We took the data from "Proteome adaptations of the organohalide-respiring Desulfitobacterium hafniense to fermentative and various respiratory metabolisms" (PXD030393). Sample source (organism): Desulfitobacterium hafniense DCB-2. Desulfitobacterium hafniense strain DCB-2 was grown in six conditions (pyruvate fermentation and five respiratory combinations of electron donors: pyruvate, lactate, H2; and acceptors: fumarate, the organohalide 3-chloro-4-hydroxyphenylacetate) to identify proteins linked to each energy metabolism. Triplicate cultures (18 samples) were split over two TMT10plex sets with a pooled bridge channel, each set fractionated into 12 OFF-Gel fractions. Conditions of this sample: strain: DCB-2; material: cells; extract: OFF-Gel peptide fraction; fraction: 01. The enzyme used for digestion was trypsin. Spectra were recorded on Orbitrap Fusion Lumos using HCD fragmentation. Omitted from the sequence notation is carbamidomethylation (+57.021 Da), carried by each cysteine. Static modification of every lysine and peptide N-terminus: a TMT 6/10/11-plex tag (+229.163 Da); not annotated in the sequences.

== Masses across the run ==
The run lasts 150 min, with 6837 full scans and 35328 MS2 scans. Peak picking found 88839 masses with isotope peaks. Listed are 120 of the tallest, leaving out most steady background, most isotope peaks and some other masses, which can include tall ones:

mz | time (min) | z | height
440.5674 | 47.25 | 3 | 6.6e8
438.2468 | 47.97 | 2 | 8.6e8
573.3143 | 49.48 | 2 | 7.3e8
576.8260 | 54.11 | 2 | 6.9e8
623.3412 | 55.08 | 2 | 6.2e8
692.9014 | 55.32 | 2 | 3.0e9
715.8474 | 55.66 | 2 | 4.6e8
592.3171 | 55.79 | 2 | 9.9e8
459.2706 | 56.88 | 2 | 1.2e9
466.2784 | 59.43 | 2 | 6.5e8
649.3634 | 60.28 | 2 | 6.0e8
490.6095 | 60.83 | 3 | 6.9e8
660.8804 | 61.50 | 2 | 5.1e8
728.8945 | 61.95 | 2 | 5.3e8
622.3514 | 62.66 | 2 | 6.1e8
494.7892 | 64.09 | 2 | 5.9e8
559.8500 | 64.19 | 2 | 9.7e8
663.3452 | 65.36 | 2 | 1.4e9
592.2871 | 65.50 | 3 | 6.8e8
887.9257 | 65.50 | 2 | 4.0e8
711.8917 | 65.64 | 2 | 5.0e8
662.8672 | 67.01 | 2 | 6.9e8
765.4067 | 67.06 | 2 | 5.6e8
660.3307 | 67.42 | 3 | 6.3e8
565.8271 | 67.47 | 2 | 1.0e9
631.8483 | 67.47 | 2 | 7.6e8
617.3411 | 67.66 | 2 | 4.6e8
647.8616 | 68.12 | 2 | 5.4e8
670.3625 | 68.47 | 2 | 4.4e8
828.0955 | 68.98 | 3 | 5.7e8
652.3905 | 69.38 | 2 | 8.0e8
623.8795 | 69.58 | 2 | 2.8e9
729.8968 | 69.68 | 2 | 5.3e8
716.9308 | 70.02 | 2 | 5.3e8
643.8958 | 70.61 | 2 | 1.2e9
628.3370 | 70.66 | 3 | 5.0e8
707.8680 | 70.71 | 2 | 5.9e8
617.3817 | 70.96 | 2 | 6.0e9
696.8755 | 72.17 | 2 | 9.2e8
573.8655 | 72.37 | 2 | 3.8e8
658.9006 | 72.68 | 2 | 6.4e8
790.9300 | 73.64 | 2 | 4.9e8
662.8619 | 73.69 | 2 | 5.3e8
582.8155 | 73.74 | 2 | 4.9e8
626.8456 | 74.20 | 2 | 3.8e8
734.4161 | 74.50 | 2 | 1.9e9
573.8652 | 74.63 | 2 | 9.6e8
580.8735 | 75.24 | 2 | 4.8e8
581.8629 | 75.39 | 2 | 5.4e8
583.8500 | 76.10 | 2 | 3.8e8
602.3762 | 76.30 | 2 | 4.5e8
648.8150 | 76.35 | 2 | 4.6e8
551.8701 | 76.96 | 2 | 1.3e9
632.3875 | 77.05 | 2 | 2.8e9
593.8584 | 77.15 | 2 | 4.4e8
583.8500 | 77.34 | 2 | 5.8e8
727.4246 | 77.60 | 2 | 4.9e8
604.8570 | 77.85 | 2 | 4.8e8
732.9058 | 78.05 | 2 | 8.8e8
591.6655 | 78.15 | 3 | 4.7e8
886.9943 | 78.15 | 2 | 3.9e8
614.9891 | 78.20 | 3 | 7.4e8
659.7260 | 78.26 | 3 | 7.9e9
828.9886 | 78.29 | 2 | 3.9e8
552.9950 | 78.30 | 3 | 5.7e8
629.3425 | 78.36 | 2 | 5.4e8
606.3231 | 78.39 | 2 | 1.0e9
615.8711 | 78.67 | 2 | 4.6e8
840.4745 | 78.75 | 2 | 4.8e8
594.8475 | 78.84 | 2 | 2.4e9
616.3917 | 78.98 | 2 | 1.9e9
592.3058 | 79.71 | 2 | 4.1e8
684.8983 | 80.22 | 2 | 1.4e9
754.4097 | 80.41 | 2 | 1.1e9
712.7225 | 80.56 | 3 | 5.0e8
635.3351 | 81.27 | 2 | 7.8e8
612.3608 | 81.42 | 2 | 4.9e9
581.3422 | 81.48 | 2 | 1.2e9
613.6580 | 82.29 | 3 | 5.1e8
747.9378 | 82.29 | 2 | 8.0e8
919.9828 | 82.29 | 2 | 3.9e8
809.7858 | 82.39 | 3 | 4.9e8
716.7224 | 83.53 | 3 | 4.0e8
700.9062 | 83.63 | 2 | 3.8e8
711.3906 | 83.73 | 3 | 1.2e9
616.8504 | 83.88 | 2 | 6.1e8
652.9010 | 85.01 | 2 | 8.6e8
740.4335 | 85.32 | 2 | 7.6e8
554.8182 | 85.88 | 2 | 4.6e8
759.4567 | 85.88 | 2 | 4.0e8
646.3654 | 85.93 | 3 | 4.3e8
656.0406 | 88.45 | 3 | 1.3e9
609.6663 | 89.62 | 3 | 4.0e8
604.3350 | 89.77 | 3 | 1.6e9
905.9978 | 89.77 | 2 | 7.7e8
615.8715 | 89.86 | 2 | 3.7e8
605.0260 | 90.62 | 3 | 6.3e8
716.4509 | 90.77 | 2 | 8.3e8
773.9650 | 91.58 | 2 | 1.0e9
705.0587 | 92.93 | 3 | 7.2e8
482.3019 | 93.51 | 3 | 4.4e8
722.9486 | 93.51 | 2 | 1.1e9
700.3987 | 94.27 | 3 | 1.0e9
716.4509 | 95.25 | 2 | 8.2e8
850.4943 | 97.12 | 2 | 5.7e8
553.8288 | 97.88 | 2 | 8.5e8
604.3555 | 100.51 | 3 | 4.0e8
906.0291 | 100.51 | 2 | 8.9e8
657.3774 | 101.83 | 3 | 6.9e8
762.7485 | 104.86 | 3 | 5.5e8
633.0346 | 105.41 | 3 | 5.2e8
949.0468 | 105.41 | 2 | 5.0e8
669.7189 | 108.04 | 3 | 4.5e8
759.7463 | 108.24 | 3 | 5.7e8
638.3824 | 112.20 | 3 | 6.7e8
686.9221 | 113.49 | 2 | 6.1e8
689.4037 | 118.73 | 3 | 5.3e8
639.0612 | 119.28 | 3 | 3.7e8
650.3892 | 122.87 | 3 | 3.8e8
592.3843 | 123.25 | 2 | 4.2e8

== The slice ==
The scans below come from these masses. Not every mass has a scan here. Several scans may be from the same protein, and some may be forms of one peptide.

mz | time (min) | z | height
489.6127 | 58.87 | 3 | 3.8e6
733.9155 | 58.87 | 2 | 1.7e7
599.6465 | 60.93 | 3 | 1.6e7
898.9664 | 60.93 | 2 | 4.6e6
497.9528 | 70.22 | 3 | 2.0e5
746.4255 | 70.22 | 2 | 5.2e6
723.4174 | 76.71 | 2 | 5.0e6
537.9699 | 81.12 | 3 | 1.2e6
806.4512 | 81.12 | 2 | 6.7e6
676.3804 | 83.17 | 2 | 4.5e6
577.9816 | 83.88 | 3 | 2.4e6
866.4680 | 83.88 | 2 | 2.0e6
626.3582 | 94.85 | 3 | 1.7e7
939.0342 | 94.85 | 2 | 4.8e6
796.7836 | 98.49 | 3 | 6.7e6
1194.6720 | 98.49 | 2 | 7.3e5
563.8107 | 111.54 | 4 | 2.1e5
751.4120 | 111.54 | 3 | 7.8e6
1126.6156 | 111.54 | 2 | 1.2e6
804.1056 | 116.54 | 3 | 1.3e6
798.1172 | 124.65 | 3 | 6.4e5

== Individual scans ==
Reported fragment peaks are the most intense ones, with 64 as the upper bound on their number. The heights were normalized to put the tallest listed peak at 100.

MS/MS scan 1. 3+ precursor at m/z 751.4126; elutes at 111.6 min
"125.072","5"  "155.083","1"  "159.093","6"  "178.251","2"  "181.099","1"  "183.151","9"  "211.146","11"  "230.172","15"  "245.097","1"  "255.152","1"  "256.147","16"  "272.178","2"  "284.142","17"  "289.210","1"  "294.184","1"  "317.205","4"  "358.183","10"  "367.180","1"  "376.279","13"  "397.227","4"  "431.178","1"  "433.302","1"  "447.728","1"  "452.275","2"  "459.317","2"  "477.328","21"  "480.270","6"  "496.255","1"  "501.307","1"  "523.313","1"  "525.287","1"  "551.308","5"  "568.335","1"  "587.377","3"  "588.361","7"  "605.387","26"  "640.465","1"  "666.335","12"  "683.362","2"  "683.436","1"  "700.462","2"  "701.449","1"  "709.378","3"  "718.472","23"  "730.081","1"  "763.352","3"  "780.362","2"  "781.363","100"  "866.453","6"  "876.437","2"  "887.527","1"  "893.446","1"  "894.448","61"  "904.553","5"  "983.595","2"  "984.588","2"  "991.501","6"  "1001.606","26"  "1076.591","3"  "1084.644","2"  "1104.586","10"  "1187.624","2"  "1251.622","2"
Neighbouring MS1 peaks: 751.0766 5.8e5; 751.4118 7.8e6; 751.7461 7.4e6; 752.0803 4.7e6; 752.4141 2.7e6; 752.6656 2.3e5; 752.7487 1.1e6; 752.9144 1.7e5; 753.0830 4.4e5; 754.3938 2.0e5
Peak annotations: 159.09 imm(W) | 183.15 int. LP-CO | 211.15 int. LP | 230.17 intact tag | 245.10 int. M[+15.9949]P | 256.15 int. PW-CO | 284.14 int. PW | 289.21 a1 | 317.21 b1 | 358.18 int. PLM[+15.9949] | 376.28 y1 | 397.23 int. PWL | 431.18 int. M[+15.9949]PW | 452.28 a2 | 459.32 y2-H2O | 477.33 y2 | 480.27 b2 | 501.31 y6²⁺ | 523.31 a3 | 525.29 int. PWLQ | 551.31 b3 | 587.38 y3-H2O | 588.36 y3-NH3 | 605.39 y3 | 666.34 b4 | 700.46 y4-H2O | 701.45 y4-NH3 | 718.47 y4 | 730.08 precursor-CH4SO³⁺ | 763.35 b5-H2O | 781.36 b5 | 866.45 a6 | 876.44 b6-H2O | 887.53 y5-NH3 | 894.45 b6 | 904.55 y5 | 983.60 y6-H2O | 984.59 y6-NH3 | 991.50 b7 | 1001.61 y6 | 1076.59 a8 | 1084.64 y7-CH4SO | 1104.59 b8 | 1187.62 b9-CH4SO | 1251.62 b9
Best candidate: SYADDLPLM[+15.9949]PWLQTK, firm, 99%
Protein: 5-methylthioadenosine/S-adenosylhomocysteine deaminase (mtaD, B8FRL9)

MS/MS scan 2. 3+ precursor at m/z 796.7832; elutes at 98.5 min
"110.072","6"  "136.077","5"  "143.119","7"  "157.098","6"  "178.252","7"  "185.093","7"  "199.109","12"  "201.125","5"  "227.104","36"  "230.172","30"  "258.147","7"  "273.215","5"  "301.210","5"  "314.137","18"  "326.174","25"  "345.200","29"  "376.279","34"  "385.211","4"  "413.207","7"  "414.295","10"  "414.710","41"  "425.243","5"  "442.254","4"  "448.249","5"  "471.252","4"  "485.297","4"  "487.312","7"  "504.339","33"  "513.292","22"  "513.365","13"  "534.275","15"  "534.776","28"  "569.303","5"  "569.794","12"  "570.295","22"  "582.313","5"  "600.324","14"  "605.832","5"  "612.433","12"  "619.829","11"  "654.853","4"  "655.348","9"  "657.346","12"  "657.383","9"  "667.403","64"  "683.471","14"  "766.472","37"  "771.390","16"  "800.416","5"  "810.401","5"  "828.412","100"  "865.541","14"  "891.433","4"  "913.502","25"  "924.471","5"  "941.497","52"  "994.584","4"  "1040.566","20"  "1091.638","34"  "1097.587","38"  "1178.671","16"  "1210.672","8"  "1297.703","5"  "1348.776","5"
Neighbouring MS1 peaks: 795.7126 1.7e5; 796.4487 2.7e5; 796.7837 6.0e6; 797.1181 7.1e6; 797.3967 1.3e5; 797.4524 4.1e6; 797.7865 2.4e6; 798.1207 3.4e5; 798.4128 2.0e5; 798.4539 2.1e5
Peak annotations: 136.08 imm(Y) | 157.10 int. VG | 185.09 int. SP | 199.11 int. PE-CO | 201.13 int. IS | 227.10 int. PE | 230.17 intact tag | 258.15 int. GIS | 314.14 int. SPE | 326.17 int. PEV | 345.20 b1 | 376.28 y1 | 413.21 int. SPEV | 425.24 int. PEVV | 442.25 b2 | 485.30 a3 | 487.31 y2-NH3 | 504.34 y2 | 513.29 b3 | 582.31 b4-H2O | 600.32 b4 | 657.35 b5 | 667.40 y3 | 766.47 y4 | 771.39 b6 | 800.42 a7 | 810.40 b7-H2O | 828.41 b7 | 865.54 y5 | 913.50 a8 | 924.47 b8-NH3 | 941.50 b8 | 994.58 y6 | 1040.57 b9 | 1091.64 y7 | 1097.59 b10 | 1178.67 y8 | 1210.67 b11 | 1297.70 b12 | 1348.78 y10
Best candidate: DPASGNGLVGISPEVVYQK, firm, 99%
Protein: Zinc metalloprotease (Dhaf_3701, B8FR30)

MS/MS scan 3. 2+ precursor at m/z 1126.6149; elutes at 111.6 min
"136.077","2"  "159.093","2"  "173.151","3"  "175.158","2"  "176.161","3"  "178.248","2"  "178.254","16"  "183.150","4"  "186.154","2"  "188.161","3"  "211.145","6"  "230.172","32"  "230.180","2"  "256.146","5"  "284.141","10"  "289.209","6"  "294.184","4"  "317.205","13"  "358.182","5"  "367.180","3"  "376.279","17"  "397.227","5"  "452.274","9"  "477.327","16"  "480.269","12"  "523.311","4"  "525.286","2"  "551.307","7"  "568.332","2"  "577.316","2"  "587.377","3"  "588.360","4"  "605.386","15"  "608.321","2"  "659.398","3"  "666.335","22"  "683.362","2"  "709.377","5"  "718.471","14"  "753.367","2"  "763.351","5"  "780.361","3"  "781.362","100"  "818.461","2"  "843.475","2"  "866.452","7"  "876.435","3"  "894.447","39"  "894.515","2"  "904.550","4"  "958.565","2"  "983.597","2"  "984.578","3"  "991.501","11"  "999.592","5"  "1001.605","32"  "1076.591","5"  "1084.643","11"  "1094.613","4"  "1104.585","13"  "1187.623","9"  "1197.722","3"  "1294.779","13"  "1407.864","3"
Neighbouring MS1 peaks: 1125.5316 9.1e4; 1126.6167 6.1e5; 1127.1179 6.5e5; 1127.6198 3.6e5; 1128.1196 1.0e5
Same neutral mass as scan 1, in a different charge state and at about the same time. Recurring here: scan 1's b7, b8, y1, y2, y3, y4, y5 and y6.
Peak annotations: 136.08 imm(Y) | 159.09 imm(W) | 183.15 int. LP-CO | 211.15 int. LP | 230.17 intact tag | 256.15 int. PW-CO | 284.14 int. PW | 289.21 a1 | 317.21 b1 | 358.18 int. PLM[+15.9949] | 376.28 y1 | 397.23 int. PWL | 452.27 a2 | 477.33 y2 | 480.27 b2 | 523.31 a3 | 525.29 int. PWLQ | 551.31 b3 | 587.38 y3-H2O | 588.36 y3-NH3 | 605.39 y3 | 666.34 b4 | 718.47 y4 | 753.37 a5 | 763.35 b5-H2O | 781.36 b5 | 866.45 a6 | 876.44 b6-H2O | 894.45 b6 | 904.55 y5 | 983.60 y6-H2O | 984.58 y6-NH3 | 991.50 b7 | 1001.61 y6 | 1076.59 a8 | 1084.64 y7-CH4SO | 1094.61 precursor-CH4SO²⁺ | 1104.59 b8 | 1187.62 b9-CH4SO | 1197.72 y8-CH4SO | 1294.78 y9-CH4SO | 1407.86 y10-CH4SO
Best candidate: SYADDLPLM[+15.9949]PWLQTK, firm, 99%
Protein: 5-methylthioadenosine/S-adenosylhomocysteine deaminase (mtaD, B8FRL9)

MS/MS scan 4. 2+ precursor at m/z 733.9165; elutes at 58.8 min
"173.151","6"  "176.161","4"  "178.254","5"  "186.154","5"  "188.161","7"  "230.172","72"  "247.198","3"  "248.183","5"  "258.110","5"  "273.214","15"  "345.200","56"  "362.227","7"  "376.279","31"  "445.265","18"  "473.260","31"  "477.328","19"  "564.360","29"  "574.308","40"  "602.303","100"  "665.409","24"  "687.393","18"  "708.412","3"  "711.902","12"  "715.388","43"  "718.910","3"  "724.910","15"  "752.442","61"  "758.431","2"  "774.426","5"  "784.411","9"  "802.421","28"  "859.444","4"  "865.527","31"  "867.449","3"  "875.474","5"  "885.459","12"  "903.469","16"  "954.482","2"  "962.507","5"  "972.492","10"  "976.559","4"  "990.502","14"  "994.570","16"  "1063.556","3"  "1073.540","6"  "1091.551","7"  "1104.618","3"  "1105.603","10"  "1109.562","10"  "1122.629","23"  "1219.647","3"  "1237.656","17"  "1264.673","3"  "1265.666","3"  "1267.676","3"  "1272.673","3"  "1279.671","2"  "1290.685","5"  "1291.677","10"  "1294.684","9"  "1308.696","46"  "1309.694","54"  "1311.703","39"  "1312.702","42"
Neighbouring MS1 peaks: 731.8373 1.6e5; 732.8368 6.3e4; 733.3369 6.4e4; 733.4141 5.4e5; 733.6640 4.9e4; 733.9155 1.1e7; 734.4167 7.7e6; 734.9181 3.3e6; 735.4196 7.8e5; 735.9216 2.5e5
Peak annotations: 230.17 intact tag | 258.11 int. QE | 345.20 b1 | 376.28 y1 | 445.27 a2 | 473.26 b2 | 477.33 y2 | 564.36 y3 | 574.31 a3 | 602.30 b3 | 665.41 y4 | 687.39 a4 | 715.39 b4 | 724.91 precursor-H2O²⁺ | 752.44 y5 | 774.43 a5 | 784.41 b5-H2O | 802.42 b5 | 865.53 y6 | 875.47 a6 | 885.46 b6-H2O | 903.47 b6 | 962.51 a7 | 972.49 b7-H2O | 976.56 y7-H2O | 990.50 b7 | 994.57 y7 | 1063.56 a8 | 1073.54 b8-H2O | 1091.55 b8 | 1104.62 y8-H2O | 1105.60 y8-NH3 | 1122.63 y8
Best candidate: DQEISTSTK, firm, 99%
Protein: Inner-membrane translocator (Dhaf_2257, B8FSS7)

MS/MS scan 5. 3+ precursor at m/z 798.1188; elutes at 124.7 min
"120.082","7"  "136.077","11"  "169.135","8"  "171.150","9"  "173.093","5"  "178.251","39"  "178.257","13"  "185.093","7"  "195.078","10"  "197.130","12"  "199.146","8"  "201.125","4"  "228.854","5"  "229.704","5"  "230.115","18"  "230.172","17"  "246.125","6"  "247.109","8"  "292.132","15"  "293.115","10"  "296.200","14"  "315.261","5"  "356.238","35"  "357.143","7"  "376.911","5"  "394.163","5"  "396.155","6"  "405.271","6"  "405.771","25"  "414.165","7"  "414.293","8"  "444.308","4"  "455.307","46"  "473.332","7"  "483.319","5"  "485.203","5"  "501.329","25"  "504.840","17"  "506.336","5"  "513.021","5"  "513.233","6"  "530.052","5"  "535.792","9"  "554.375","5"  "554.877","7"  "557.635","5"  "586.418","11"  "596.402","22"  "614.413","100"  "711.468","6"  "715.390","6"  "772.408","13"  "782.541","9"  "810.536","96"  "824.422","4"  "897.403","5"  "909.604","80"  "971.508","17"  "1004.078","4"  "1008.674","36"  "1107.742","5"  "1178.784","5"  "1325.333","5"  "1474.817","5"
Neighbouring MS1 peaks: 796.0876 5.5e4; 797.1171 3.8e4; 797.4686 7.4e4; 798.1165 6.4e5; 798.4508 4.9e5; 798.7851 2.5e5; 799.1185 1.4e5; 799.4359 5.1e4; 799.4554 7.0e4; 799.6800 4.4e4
Peak annotations: 136.08 imm(Y) | 169.14 int. PV-CO | 171.15 int. VV-CO | 173.09 int. AT | 197.13 int. PV | 199.15 int. VV | 201.13 int. SI | 230.12 int. TQ | 230.17 intact tag | 292.13 y2-H2O | 293.12 y2-NH3 | 296.20 int. PVV | 315.26 a1 | 394.16 y3-NH3 | 414.29 b2 | 473.33 a3 | 483.32 b3-H2O | 501.33 b3 | 586.42 a4 | 596.40 b4-H2O | 614.41 b4 | 711.47 b5 | 782.54 a6 | 810.54 b6 | 909.60 b7 | 1008.67 b8 | 1107.74 b9 | 1178.78 b10
Best candidate: LASIPVVVVATTAGTGSEVTQY, good, 90%
Protein: Iron-containing alcohol dehydrogenase (Dhaf_0588, B8FV08)

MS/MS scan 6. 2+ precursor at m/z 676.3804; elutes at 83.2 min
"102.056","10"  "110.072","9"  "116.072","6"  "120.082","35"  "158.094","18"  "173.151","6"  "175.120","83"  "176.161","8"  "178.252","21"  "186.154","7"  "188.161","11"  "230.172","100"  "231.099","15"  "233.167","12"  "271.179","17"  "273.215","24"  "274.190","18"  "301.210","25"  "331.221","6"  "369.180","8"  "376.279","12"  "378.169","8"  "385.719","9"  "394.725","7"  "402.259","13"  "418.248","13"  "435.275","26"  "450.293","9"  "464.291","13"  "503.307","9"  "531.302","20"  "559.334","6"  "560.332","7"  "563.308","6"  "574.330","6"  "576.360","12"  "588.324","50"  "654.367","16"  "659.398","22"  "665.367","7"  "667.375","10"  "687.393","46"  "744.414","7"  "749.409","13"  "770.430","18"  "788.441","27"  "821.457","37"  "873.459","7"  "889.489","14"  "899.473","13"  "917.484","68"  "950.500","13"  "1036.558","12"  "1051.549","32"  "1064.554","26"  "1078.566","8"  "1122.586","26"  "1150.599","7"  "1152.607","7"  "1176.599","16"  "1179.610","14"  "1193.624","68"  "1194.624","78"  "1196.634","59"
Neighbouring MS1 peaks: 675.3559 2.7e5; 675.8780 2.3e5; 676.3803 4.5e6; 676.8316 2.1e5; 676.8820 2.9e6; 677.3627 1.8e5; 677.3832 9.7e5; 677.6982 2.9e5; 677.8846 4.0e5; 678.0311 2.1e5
Peak annotations: 102.06 imm(E) | 120.08 imm(F) | 158.09 y1-NH3 | 175.12 y1 | 230.17 intact tag | 231.10 int. TE | 271.18 y2-NH3 | 273.22 a1 | 301.21 b1 | 378.17 int. TEF | 402.26 b2 | 418.25 y3-NH3 | 435.28 y3 | 503.31 a3 | 531.30 b3 | 560.33 a4 | 588.32 b4 | 659.40 a5 | 665.37 y5 | 667.38 precursor-H2O²⁺ | 687.39 b5 | 770.43 b6-H2O | 788.44 b6 | 821.46 y7 | 889.49 a7 | 899.47 b7-H2O | 917.48 b7 | 950.50 y8 | 1036.56 a8 | 1051.55 y9 | 1064.55 b8
Best candidate: ATEGVTEFIR, firm, 99%
Protein: Methyl-accepting chemotaxis sensory transducer (Dhaf_4040, B8FT34)

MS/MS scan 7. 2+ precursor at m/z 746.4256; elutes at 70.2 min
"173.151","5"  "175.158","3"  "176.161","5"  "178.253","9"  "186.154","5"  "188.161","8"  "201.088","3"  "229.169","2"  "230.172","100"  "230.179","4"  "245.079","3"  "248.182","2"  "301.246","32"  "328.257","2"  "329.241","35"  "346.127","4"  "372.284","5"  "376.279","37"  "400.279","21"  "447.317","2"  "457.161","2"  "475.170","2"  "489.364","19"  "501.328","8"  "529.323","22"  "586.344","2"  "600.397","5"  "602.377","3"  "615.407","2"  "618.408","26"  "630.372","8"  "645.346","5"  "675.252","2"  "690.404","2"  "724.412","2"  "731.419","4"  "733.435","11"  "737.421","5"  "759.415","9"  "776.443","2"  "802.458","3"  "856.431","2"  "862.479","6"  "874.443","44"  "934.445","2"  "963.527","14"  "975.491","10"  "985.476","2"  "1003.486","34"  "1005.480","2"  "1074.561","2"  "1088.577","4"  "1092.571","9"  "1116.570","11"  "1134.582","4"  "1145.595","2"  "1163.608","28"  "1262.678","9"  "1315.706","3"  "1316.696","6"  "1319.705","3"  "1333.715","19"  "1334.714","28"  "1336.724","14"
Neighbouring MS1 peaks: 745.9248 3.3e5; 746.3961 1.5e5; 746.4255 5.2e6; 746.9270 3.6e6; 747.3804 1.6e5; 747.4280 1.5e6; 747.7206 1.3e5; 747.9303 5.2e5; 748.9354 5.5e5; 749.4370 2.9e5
Peak annotations: 201.09 int. AE | 230.17 intact tag | 245.08 int. ED | 301.25 a1 | 329.24 b1 | 346.13 int. TED | 372.28 a2 | 376.28 y1 | 400.28 b2 | 475.17 int. ETED | 489.36 y2 | 501.33 a3 | 529.32 b3 | 600.40 y3-H2O | 602.38 a4 | 618.41 y3 | 630.37 b4 | 731.42 a5 | 733.44 y4 | 737.42 precursor-H2O²⁺ | 759.42 b5 | 856.43 b6-H2O | 862.48 y5 | 874.44 b6 | 963.53 y6 | 975.49 a7 | 985.48 b7-H2O | 1003.49 b7 | 1074.56 y7-H2O | 1088.58 a8 | 1092.57 y7 | 1116.57 b8 | 1145.60 y8-H2O | 1163.61 y8
Best candidate: VAETEDEIK, firm, 99%
Protein: 5-methylthioadenosine/S-adenosylhomocysteine deaminase (mtaD, B8FRL9)

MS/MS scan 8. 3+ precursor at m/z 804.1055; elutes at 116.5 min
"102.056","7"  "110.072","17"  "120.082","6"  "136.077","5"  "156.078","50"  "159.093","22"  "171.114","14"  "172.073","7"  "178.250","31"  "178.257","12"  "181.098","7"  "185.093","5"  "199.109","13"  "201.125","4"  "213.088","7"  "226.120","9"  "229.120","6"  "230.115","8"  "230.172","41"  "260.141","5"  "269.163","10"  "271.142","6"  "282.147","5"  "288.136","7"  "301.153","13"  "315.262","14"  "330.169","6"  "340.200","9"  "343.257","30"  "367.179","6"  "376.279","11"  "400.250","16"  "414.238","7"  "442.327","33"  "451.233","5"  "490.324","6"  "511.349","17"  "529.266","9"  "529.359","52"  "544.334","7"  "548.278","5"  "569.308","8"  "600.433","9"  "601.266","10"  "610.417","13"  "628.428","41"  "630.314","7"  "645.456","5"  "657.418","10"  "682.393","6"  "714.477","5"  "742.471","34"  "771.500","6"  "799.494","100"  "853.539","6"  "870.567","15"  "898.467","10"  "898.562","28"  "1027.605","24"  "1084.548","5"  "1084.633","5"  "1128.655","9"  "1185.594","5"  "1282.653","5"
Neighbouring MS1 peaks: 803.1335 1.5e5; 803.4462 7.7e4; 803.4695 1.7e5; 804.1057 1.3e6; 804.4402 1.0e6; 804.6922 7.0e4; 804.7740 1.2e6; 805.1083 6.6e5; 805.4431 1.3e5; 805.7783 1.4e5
Peak annotations: 102.06 imm(E) | 110.07 imm(H) | 156.08 y1 | 159.09 imm(W) | 171.11 int. TP-CO | 172.07 int. NG | 181.10 int. TP-H2O | 199.11 int. TP | 201.13 int. VE-CO | 226.12 y4-NH3²⁺ | 229.12 int. VE | 230.12 int. TQ | 230.17 intact tag | 260.14 int. TW-CO | 269.16 y2 | 271.14 int. VNG | 288.14 int. TW | 301.15 int. SVN | 315.26 a1 | 330.17 int. VET | 340.20 y3 | 343.26 b1 | 414.24 int. LTQA | 442.33 b2 | 451.23 y4-NH3 | 511.35 b3-H2O | 529.36 b3 | 569.31 y5 | 600.43 a4 | 601.27 int. PTWTD | 610.42 b4-H2O | 628.43 b4 | 682.39 y6 | 714.48 a5 | 742.47 b5 | 771.50 a6 | 799.49 b6 | 870.57 a7 | 898.47 y8 | 898.56 b7 | 1027.61 b8 | 1084.55 y9 | 1128.66 b9 | 1185.59 y10 | 1282.65 y11
Best candidate: IVSVNGVETPTWTDLTQAIH, firm, 99%
Protein: Zinc metalloprotease (Dhaf_3701, B8FR30)

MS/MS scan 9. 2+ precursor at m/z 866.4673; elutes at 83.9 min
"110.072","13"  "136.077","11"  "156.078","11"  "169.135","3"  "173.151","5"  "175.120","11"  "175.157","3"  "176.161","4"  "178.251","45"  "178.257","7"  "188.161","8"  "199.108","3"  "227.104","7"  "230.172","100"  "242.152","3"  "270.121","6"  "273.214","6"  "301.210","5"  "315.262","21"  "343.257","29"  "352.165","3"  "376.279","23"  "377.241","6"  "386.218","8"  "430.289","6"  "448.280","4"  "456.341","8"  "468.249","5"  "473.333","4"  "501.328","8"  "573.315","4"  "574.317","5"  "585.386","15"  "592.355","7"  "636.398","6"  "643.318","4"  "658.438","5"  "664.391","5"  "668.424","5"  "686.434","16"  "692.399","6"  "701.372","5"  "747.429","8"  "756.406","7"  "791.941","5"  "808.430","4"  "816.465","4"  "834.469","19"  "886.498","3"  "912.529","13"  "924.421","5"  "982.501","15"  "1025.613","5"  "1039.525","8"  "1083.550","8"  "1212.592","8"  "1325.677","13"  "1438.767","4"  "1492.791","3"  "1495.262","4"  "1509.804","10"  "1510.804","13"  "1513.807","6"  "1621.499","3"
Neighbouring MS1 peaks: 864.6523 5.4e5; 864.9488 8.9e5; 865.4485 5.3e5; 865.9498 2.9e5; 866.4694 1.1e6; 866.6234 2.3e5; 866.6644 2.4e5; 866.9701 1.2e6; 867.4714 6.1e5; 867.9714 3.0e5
Peak annotations: 175.12 y1 | 230.17 intact tag | 315.26 a1 | 343.26 b1 | 386.22 y3-CH4SO | 456.34 b2 | 585.39 b3 | 643.32 y5-CH4SO | 658.44 a4 | 668.42 b4-H2O | 686.43 b4 | 756.41 y6-CH4SO | 834.47 precursor-CH4SO²⁺ | 912.53 b6 | 982.50 y8-CH4SO | 1025.61 b7 | 1083.55 y9-CH4SO | 1212.59 y10-CH4SO | 1325.68 y11-CH4SO
Best candidate: LLETPEIQEQM[+15.9949]R, fair, 80%; none of these, speculative, 20%
Protein: RsgI N-terminal anti-sigma domain-containing protein (Dhaf_4760, B8FZ03), if the peptide is right

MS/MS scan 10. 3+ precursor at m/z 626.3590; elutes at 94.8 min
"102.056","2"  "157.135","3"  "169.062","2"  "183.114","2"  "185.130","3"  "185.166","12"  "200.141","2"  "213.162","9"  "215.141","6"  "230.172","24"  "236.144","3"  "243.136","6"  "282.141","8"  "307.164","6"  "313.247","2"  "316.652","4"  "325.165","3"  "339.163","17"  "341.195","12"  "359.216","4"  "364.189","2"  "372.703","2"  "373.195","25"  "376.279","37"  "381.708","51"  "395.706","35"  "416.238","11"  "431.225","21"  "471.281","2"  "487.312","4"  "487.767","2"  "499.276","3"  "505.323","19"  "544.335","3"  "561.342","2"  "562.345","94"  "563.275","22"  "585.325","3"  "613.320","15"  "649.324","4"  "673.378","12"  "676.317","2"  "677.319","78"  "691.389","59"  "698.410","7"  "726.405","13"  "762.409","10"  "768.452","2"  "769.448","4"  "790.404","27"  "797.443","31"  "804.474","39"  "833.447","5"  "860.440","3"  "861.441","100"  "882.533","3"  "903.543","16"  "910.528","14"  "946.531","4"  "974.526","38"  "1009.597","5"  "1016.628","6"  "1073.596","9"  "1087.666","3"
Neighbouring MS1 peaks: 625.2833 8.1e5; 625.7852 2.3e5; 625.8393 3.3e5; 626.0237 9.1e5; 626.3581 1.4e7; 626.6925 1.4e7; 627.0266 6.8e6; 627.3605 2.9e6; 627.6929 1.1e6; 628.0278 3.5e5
Peak annotations: 102.06 imm(E) | 157.14 int. IA-CO | 185.13 int. IA | 185.17 int. IV-CO | 213.16 int. IV | 215.14 int. LE-CO | 230.17 intact tag | 243.14 int. LE | 359.22 b1 | 376.28 y1 | 416.24 b2 | 487.31 y2-H2O | 499.28 b3-CH4SO | 505.32 y2 | 544.34 y8²⁺ | 562.35 y3 | 563.28 b3 | 613.32 b4-CH4SO | 649.32 a4 | 673.38 y4-H2O | 677.32 b4 | 691.39 y4 | 726.41 b5-CH4SO | 762.41 a5 | 790.40 b5 | 797.44 b6-CH4SO | 804.47 y5 | 833.45 a6 | 861.44 b6 | 903.54 y6 | 910.53 b7-CH4SO | 946.53 a7 | 974.53 b7 | 1009.60 b8-CH4SO | 1016.63 y7 | 1073.60 b8 | 1087.67 y8
Best candidate: EGM[+15.9949]NIAIVLEGEK, firm, 99%
Protein: Methyl-accepting chemotaxis sensory transducer (Dhaf_4040, B8FT34)

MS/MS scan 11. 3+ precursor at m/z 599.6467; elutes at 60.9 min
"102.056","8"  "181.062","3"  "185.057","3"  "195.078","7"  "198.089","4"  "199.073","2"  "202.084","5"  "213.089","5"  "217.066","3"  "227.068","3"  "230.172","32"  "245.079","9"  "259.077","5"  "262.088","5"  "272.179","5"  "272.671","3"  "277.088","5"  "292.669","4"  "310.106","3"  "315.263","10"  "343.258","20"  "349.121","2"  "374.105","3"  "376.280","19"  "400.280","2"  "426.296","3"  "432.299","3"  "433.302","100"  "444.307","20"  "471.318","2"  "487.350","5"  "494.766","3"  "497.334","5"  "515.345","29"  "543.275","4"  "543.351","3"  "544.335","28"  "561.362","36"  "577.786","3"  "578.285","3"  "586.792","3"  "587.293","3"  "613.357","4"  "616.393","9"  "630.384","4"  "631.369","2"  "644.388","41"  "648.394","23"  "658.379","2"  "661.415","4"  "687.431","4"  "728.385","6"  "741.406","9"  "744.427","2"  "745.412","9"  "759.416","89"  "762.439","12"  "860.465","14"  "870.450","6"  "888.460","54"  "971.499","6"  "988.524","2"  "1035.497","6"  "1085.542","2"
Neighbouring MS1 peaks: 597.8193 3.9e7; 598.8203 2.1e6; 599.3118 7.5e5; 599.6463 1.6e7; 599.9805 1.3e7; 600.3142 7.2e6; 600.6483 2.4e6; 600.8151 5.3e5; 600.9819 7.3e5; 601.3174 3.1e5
Peak annotations: 102.06 imm(E) | 202.08 int. NS | 227.07 int. ED-H2O | 230.17 intact tag | 245.08 int. ED | 259.08 int. EM[+15.9949]-H2O | 262.09 int. M[+15.9949]N | 272.67 y3-NH3²⁺ | 277.09 int. EM[+15.9949] | 315.26 a1 | 343.26 b1 | 349.12 int. M[+15.9949]NS | 376.28 y1 | 426.30 b2-H2O | 433.30 y2 | 444.31 b2 | 487.35 a3 | 497.33 b3-H2O | 515.35 b3 | 543.35 y3-H2O | 544.34 y3-NH3 | 561.36 y3 | 616.39 a4 | 630.38 y4-H2O | 631.37 y4-NH3 | 644.39 b4 | 648.39 y4 | 741.41 b5-H2O | 744.43 y5-H2O | 745.41 y5-NH3 | 759.42 b5 | 762.44 y5 | 860.47 a6 | 870.45 b6-H2O | 888.46 b6 | 971.50 b7-CH4SO | 1035.50 b7 | 1085.54 b8-CH4SO
Best candidate: ITAEDEM[+15.9949]NSQGK, firm, 99%
Protein: Methyl-accepting chemotaxis sensory transducer (Dhaf_4040, B8FT34)

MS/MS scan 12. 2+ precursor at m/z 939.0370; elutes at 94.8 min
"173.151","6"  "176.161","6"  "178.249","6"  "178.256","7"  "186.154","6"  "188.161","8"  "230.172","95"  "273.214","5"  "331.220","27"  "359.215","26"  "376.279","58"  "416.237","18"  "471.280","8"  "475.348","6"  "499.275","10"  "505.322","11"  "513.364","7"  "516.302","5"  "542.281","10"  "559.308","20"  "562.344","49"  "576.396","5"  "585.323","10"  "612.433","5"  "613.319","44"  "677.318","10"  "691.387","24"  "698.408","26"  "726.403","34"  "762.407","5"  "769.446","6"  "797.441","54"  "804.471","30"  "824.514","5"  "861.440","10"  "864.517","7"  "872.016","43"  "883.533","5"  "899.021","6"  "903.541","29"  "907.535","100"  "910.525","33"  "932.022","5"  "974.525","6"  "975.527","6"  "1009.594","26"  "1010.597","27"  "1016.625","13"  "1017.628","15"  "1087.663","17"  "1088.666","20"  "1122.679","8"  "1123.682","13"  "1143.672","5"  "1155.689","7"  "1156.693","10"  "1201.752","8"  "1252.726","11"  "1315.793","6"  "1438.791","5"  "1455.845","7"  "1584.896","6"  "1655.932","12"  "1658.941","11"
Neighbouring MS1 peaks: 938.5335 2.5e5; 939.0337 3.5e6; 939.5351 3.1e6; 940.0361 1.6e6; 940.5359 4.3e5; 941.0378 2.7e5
Same neutral mass as scan 10, at another charge and at about the same time. Shared peaks include scan 10's y1, y2, y3, y4, y5, y6, y7 and y8.
Peak annotations: 230.17 intact tag | 331.22 a1 | 359.22 b1 | 376.28 y1 | 416.24 b2 | 499.28 b3-CH4SO | 505.32 y2 | 562.34 y3 | 613.32 b4-CH4SO | 677.32 b4 | 691.39 y4 | 726.40 b5-CH4SO | 797.44 b6-CH4SO | 804.47 y5 | 861.44 b6 | 903.54 y6 | 910.53 b7-CH4SO | 974.53 b7 | 975.53 b7+i | 1009.59 b8-CH4SO | 1010.60 b8-CH4SO+i | 1016.63 y7 | 1017.63 y7+i | 1087.66 y8 | 1088.67 y8+i | 1122.68 b9-CH4SO
Best candidate: EGM[+15.9949]NIAIVLEGEK, firm, 99%
Protein: Methyl-accepting chemotaxis sensory transducer (Dhaf_4040, B8FT34)

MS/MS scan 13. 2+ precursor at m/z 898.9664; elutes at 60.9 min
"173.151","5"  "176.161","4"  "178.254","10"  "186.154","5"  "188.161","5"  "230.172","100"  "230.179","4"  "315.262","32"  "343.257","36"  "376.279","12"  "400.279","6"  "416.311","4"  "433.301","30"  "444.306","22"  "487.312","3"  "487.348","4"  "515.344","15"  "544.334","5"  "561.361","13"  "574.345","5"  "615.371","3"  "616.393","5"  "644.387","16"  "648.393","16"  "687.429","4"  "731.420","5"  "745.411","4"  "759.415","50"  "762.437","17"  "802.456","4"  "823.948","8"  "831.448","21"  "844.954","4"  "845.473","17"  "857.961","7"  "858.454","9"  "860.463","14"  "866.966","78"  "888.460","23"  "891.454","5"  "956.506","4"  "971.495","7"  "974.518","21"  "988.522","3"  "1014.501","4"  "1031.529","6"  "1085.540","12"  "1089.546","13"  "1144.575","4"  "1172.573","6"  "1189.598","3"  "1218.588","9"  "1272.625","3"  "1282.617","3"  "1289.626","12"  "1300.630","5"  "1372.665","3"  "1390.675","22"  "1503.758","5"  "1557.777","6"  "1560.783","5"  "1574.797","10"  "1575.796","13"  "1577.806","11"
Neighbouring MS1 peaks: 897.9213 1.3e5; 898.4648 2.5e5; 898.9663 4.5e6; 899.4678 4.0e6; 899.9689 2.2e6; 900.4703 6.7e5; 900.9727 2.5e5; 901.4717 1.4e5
Same neutral mass as scan 11, in a different charge state and at about the same time. The peaks in common include scan 11's b4, b5, b6, y1, y2, y3, y4 and y5.
Peak annotations: 230.17 intact tag | 315.26 a1 | 343.26 b1 | 376.28 y1 | 416.31 a2 | 433.30 y2 | 444.31 b2 | 487.35 a3 | 515.34 b3 | 544.33 y3-NH3 | 561.36 y3 | 616.39 a4 | 644.39 b4 | 648.39 y4 | 731.42 a5 | 745.41 y5-NH3 | 759.42 b5 | 762.44 y5 | 845.47 y6-CH4SO | 860.46 a6 | 866.97 precursor-CH4SO²⁺ | 888.46 b6 | 971.50 b7-CH4SO | 974.52 y7-CH4SO | 1085.54 b8-CH4SO | 1089.55 y8-CH4SO | 1172.57 b9-CH4SO | 1218.59 y9-CH4SO | 1289.63 y10-CH4SO | 1300.63 b10-CH4SO | 1390.68 y11-CH4SO
Best candidate: ITAEDEM[+15.9949]NSQGK, firm, 99%
Protein: Methyl-accepting chemotaxis sensory transducer (Dhaf_4040, B8FT34)

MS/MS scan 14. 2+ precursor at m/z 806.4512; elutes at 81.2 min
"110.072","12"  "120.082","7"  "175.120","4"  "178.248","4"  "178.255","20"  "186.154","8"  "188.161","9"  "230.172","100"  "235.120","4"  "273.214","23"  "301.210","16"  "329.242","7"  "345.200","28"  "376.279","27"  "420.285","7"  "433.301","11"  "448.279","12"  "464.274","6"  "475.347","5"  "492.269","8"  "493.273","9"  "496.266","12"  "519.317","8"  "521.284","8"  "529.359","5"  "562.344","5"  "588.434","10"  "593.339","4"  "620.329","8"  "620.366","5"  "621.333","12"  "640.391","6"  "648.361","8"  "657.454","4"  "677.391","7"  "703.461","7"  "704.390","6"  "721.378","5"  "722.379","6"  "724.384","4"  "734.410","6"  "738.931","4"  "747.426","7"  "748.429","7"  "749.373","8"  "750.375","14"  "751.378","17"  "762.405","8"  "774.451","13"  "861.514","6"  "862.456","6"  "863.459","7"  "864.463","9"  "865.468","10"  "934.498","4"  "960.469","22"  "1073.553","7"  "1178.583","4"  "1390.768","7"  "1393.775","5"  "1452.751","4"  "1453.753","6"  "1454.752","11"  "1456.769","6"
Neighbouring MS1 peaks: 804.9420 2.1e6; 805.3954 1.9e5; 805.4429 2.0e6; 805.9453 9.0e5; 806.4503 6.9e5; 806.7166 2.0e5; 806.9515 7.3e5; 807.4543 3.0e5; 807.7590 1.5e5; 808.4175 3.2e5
Peak annotations: 120.08 imm(F) | 230.17 intact tag | 273.21 a1 | 301.21 b1 | 376.28 y1 | 420.29 a2 | 448.28 b2 | 475.35 y2 | 519.32 b3 | 588.43 y3 | 620.37 a4 | 648.36 b4 | 703.46 y4 | 734.41 a5 | 762.41 b5 | 774.45 precursor-CH4SO²⁺ | 960.47 b7-CH4SO | 1073.55 b8-CH4SO
Best candidate: AFAENM[+15.9949]DLVK, firm, 99%
Protein: 5-methylthioadenosine/S-adenosylhomocysteine deaminase (mtaD, B8FRL9)

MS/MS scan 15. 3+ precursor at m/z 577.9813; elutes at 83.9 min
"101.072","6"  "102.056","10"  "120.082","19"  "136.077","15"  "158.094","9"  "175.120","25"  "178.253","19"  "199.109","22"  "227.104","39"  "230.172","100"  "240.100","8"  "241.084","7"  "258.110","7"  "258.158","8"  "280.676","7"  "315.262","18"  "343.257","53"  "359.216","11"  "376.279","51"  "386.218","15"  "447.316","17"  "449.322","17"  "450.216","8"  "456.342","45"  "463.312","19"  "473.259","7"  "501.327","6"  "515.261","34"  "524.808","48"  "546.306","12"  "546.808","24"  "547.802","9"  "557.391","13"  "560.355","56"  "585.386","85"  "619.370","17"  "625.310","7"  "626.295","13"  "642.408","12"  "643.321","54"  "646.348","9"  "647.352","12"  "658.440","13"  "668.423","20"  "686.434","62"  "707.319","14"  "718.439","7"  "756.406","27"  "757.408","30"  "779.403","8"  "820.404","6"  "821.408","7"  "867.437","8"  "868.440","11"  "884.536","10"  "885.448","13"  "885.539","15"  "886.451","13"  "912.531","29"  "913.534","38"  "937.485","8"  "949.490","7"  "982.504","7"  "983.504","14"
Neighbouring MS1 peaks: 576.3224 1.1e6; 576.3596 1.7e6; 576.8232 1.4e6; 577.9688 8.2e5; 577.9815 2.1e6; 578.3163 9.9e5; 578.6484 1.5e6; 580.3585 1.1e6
Peak annotations: 101.07 imm(Q) | 102.06 imm(E) | 158.09 y1-NH3 | 175.12 y1 | 230.17 intact tag | 258.16 y2-CH4SO | 315.26 a1 | 343.26 b1 | 386.22 y3-CH4SO | 450.22 y3 | 456.34 b2 | 515.26 y4-CH4SO | 557.39 a3 | 585.39 b3 | 643.32 y5-CH4SO | 658.44 a4 | 668.42 b4-H2O | 686.43 b4 | 707.32 y5 | 756.41 y6-CH4SO | 820.40 y6 | 884.54 a6 | 885.45 y7-CH4SO | 886.45 y7-CH4SO+i | 912.53 b6 | 982.50 y8-CH4SO
Best candidate: LLETPEIQEQM[+15.9949]R, firm, 98%
Protein: RsgI N-terminal anti-sigma domain-containing protein (Dhaf_4760, B8FZ03)

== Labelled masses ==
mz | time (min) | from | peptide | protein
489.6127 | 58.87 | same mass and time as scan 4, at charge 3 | DQEISTSTK | Inner-membrane translocator (B8FSS7)
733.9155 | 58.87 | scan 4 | DQEISTSTK | Inner-membrane translocator (B8FSS7)
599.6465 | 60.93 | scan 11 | ITAEDEM[+15.9949]NSQGK | Methyl-accepting chemotaxis sensory transducer (B8FT34)
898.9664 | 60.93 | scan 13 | ITAEDEM[+15.9949]NSQGK | Methyl-accepting chemotaxis sensory transducer (B8FT34)
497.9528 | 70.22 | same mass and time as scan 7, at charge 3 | VAETEDEIK | mtaD
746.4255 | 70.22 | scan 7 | VAETEDEIK | mtaD
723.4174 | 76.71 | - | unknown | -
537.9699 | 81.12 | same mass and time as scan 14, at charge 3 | AFAENM[+15.9949]DLVK | mtaD
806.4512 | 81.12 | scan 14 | AFAENM[+15.9949]DLVK | mtaD
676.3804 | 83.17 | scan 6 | ATEGVTEFIR | Methyl-accepting chemotaxis sensory transducer (B8FT34)
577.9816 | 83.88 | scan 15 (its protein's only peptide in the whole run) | LLETPEIQEQM[+15.9949]R | RsgI N-terminal anti-sigma domain-containing protein (B8FZ03) (rests on one peptide)
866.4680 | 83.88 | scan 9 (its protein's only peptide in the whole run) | LLETPEIQEQM[+15.9949]R (uncertain) | RsgI N-terminal anti-sigma domain-containing protein (B8FZ03), if the peptide is right (rests on one peptide)
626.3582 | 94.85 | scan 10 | EGM[+15.9949]NIAIVLEGEK | Methyl-accepting chemotaxis sensory transducer (B8FT34)
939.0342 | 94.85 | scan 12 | EGM[+15.9949]NIAIVLEGEK | Methyl-accepting chemotaxis sensory transducer (B8FT34)
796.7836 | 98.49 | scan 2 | DPASGNGLVGISPEVVYQK | Zinc metalloprotease (B8FR30)
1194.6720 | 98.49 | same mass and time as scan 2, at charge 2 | DPASGNGLVGISPEVVYQK | Zinc metalloprotease (B8FR30)
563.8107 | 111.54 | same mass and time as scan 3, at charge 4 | SYADDLPLM[+15.9949]PWLQTK | mtaD
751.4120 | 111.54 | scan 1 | SYADDLPLM[+15.9949]PWLQTK | mtaD
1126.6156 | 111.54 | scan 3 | SYADDLPLM[+15.9949]PWLQTK | mtaD
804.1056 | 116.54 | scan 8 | IVSVNGVETPTWTDLTQAIH | Zinc metalloprotease (B8FR30)
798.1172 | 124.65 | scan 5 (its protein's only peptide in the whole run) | LASIPVVVVATTAGTGSEVTQY | Iron-containing alcohol dehydrogenase (B8FV08) (rests on one peptide)

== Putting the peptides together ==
- Scans 1, 3, 7 and 14: 3 peptides of 5-methylthioadenosine/S-adenosylhomocysteine deaminase (mtaD, B8FRL9). These scans cover residues 76-90, 159-168 and 213-221 of its 431 residues.
- Scans 2 and 8: 2 peptides of Zinc metalloprotease (Dhaf_3701, B8FR30). These scans cover residues 156-175 and 202-220 of its 354 residues.
- Scans 6, 10, 11, 12 and 13: 3 peptides of Methyl-accepting chemotaxis sensory transducer (Dhaf_4040, B8FT34). These scans cover residues 61-72, 75-87 and 172-181 of its 285 residues.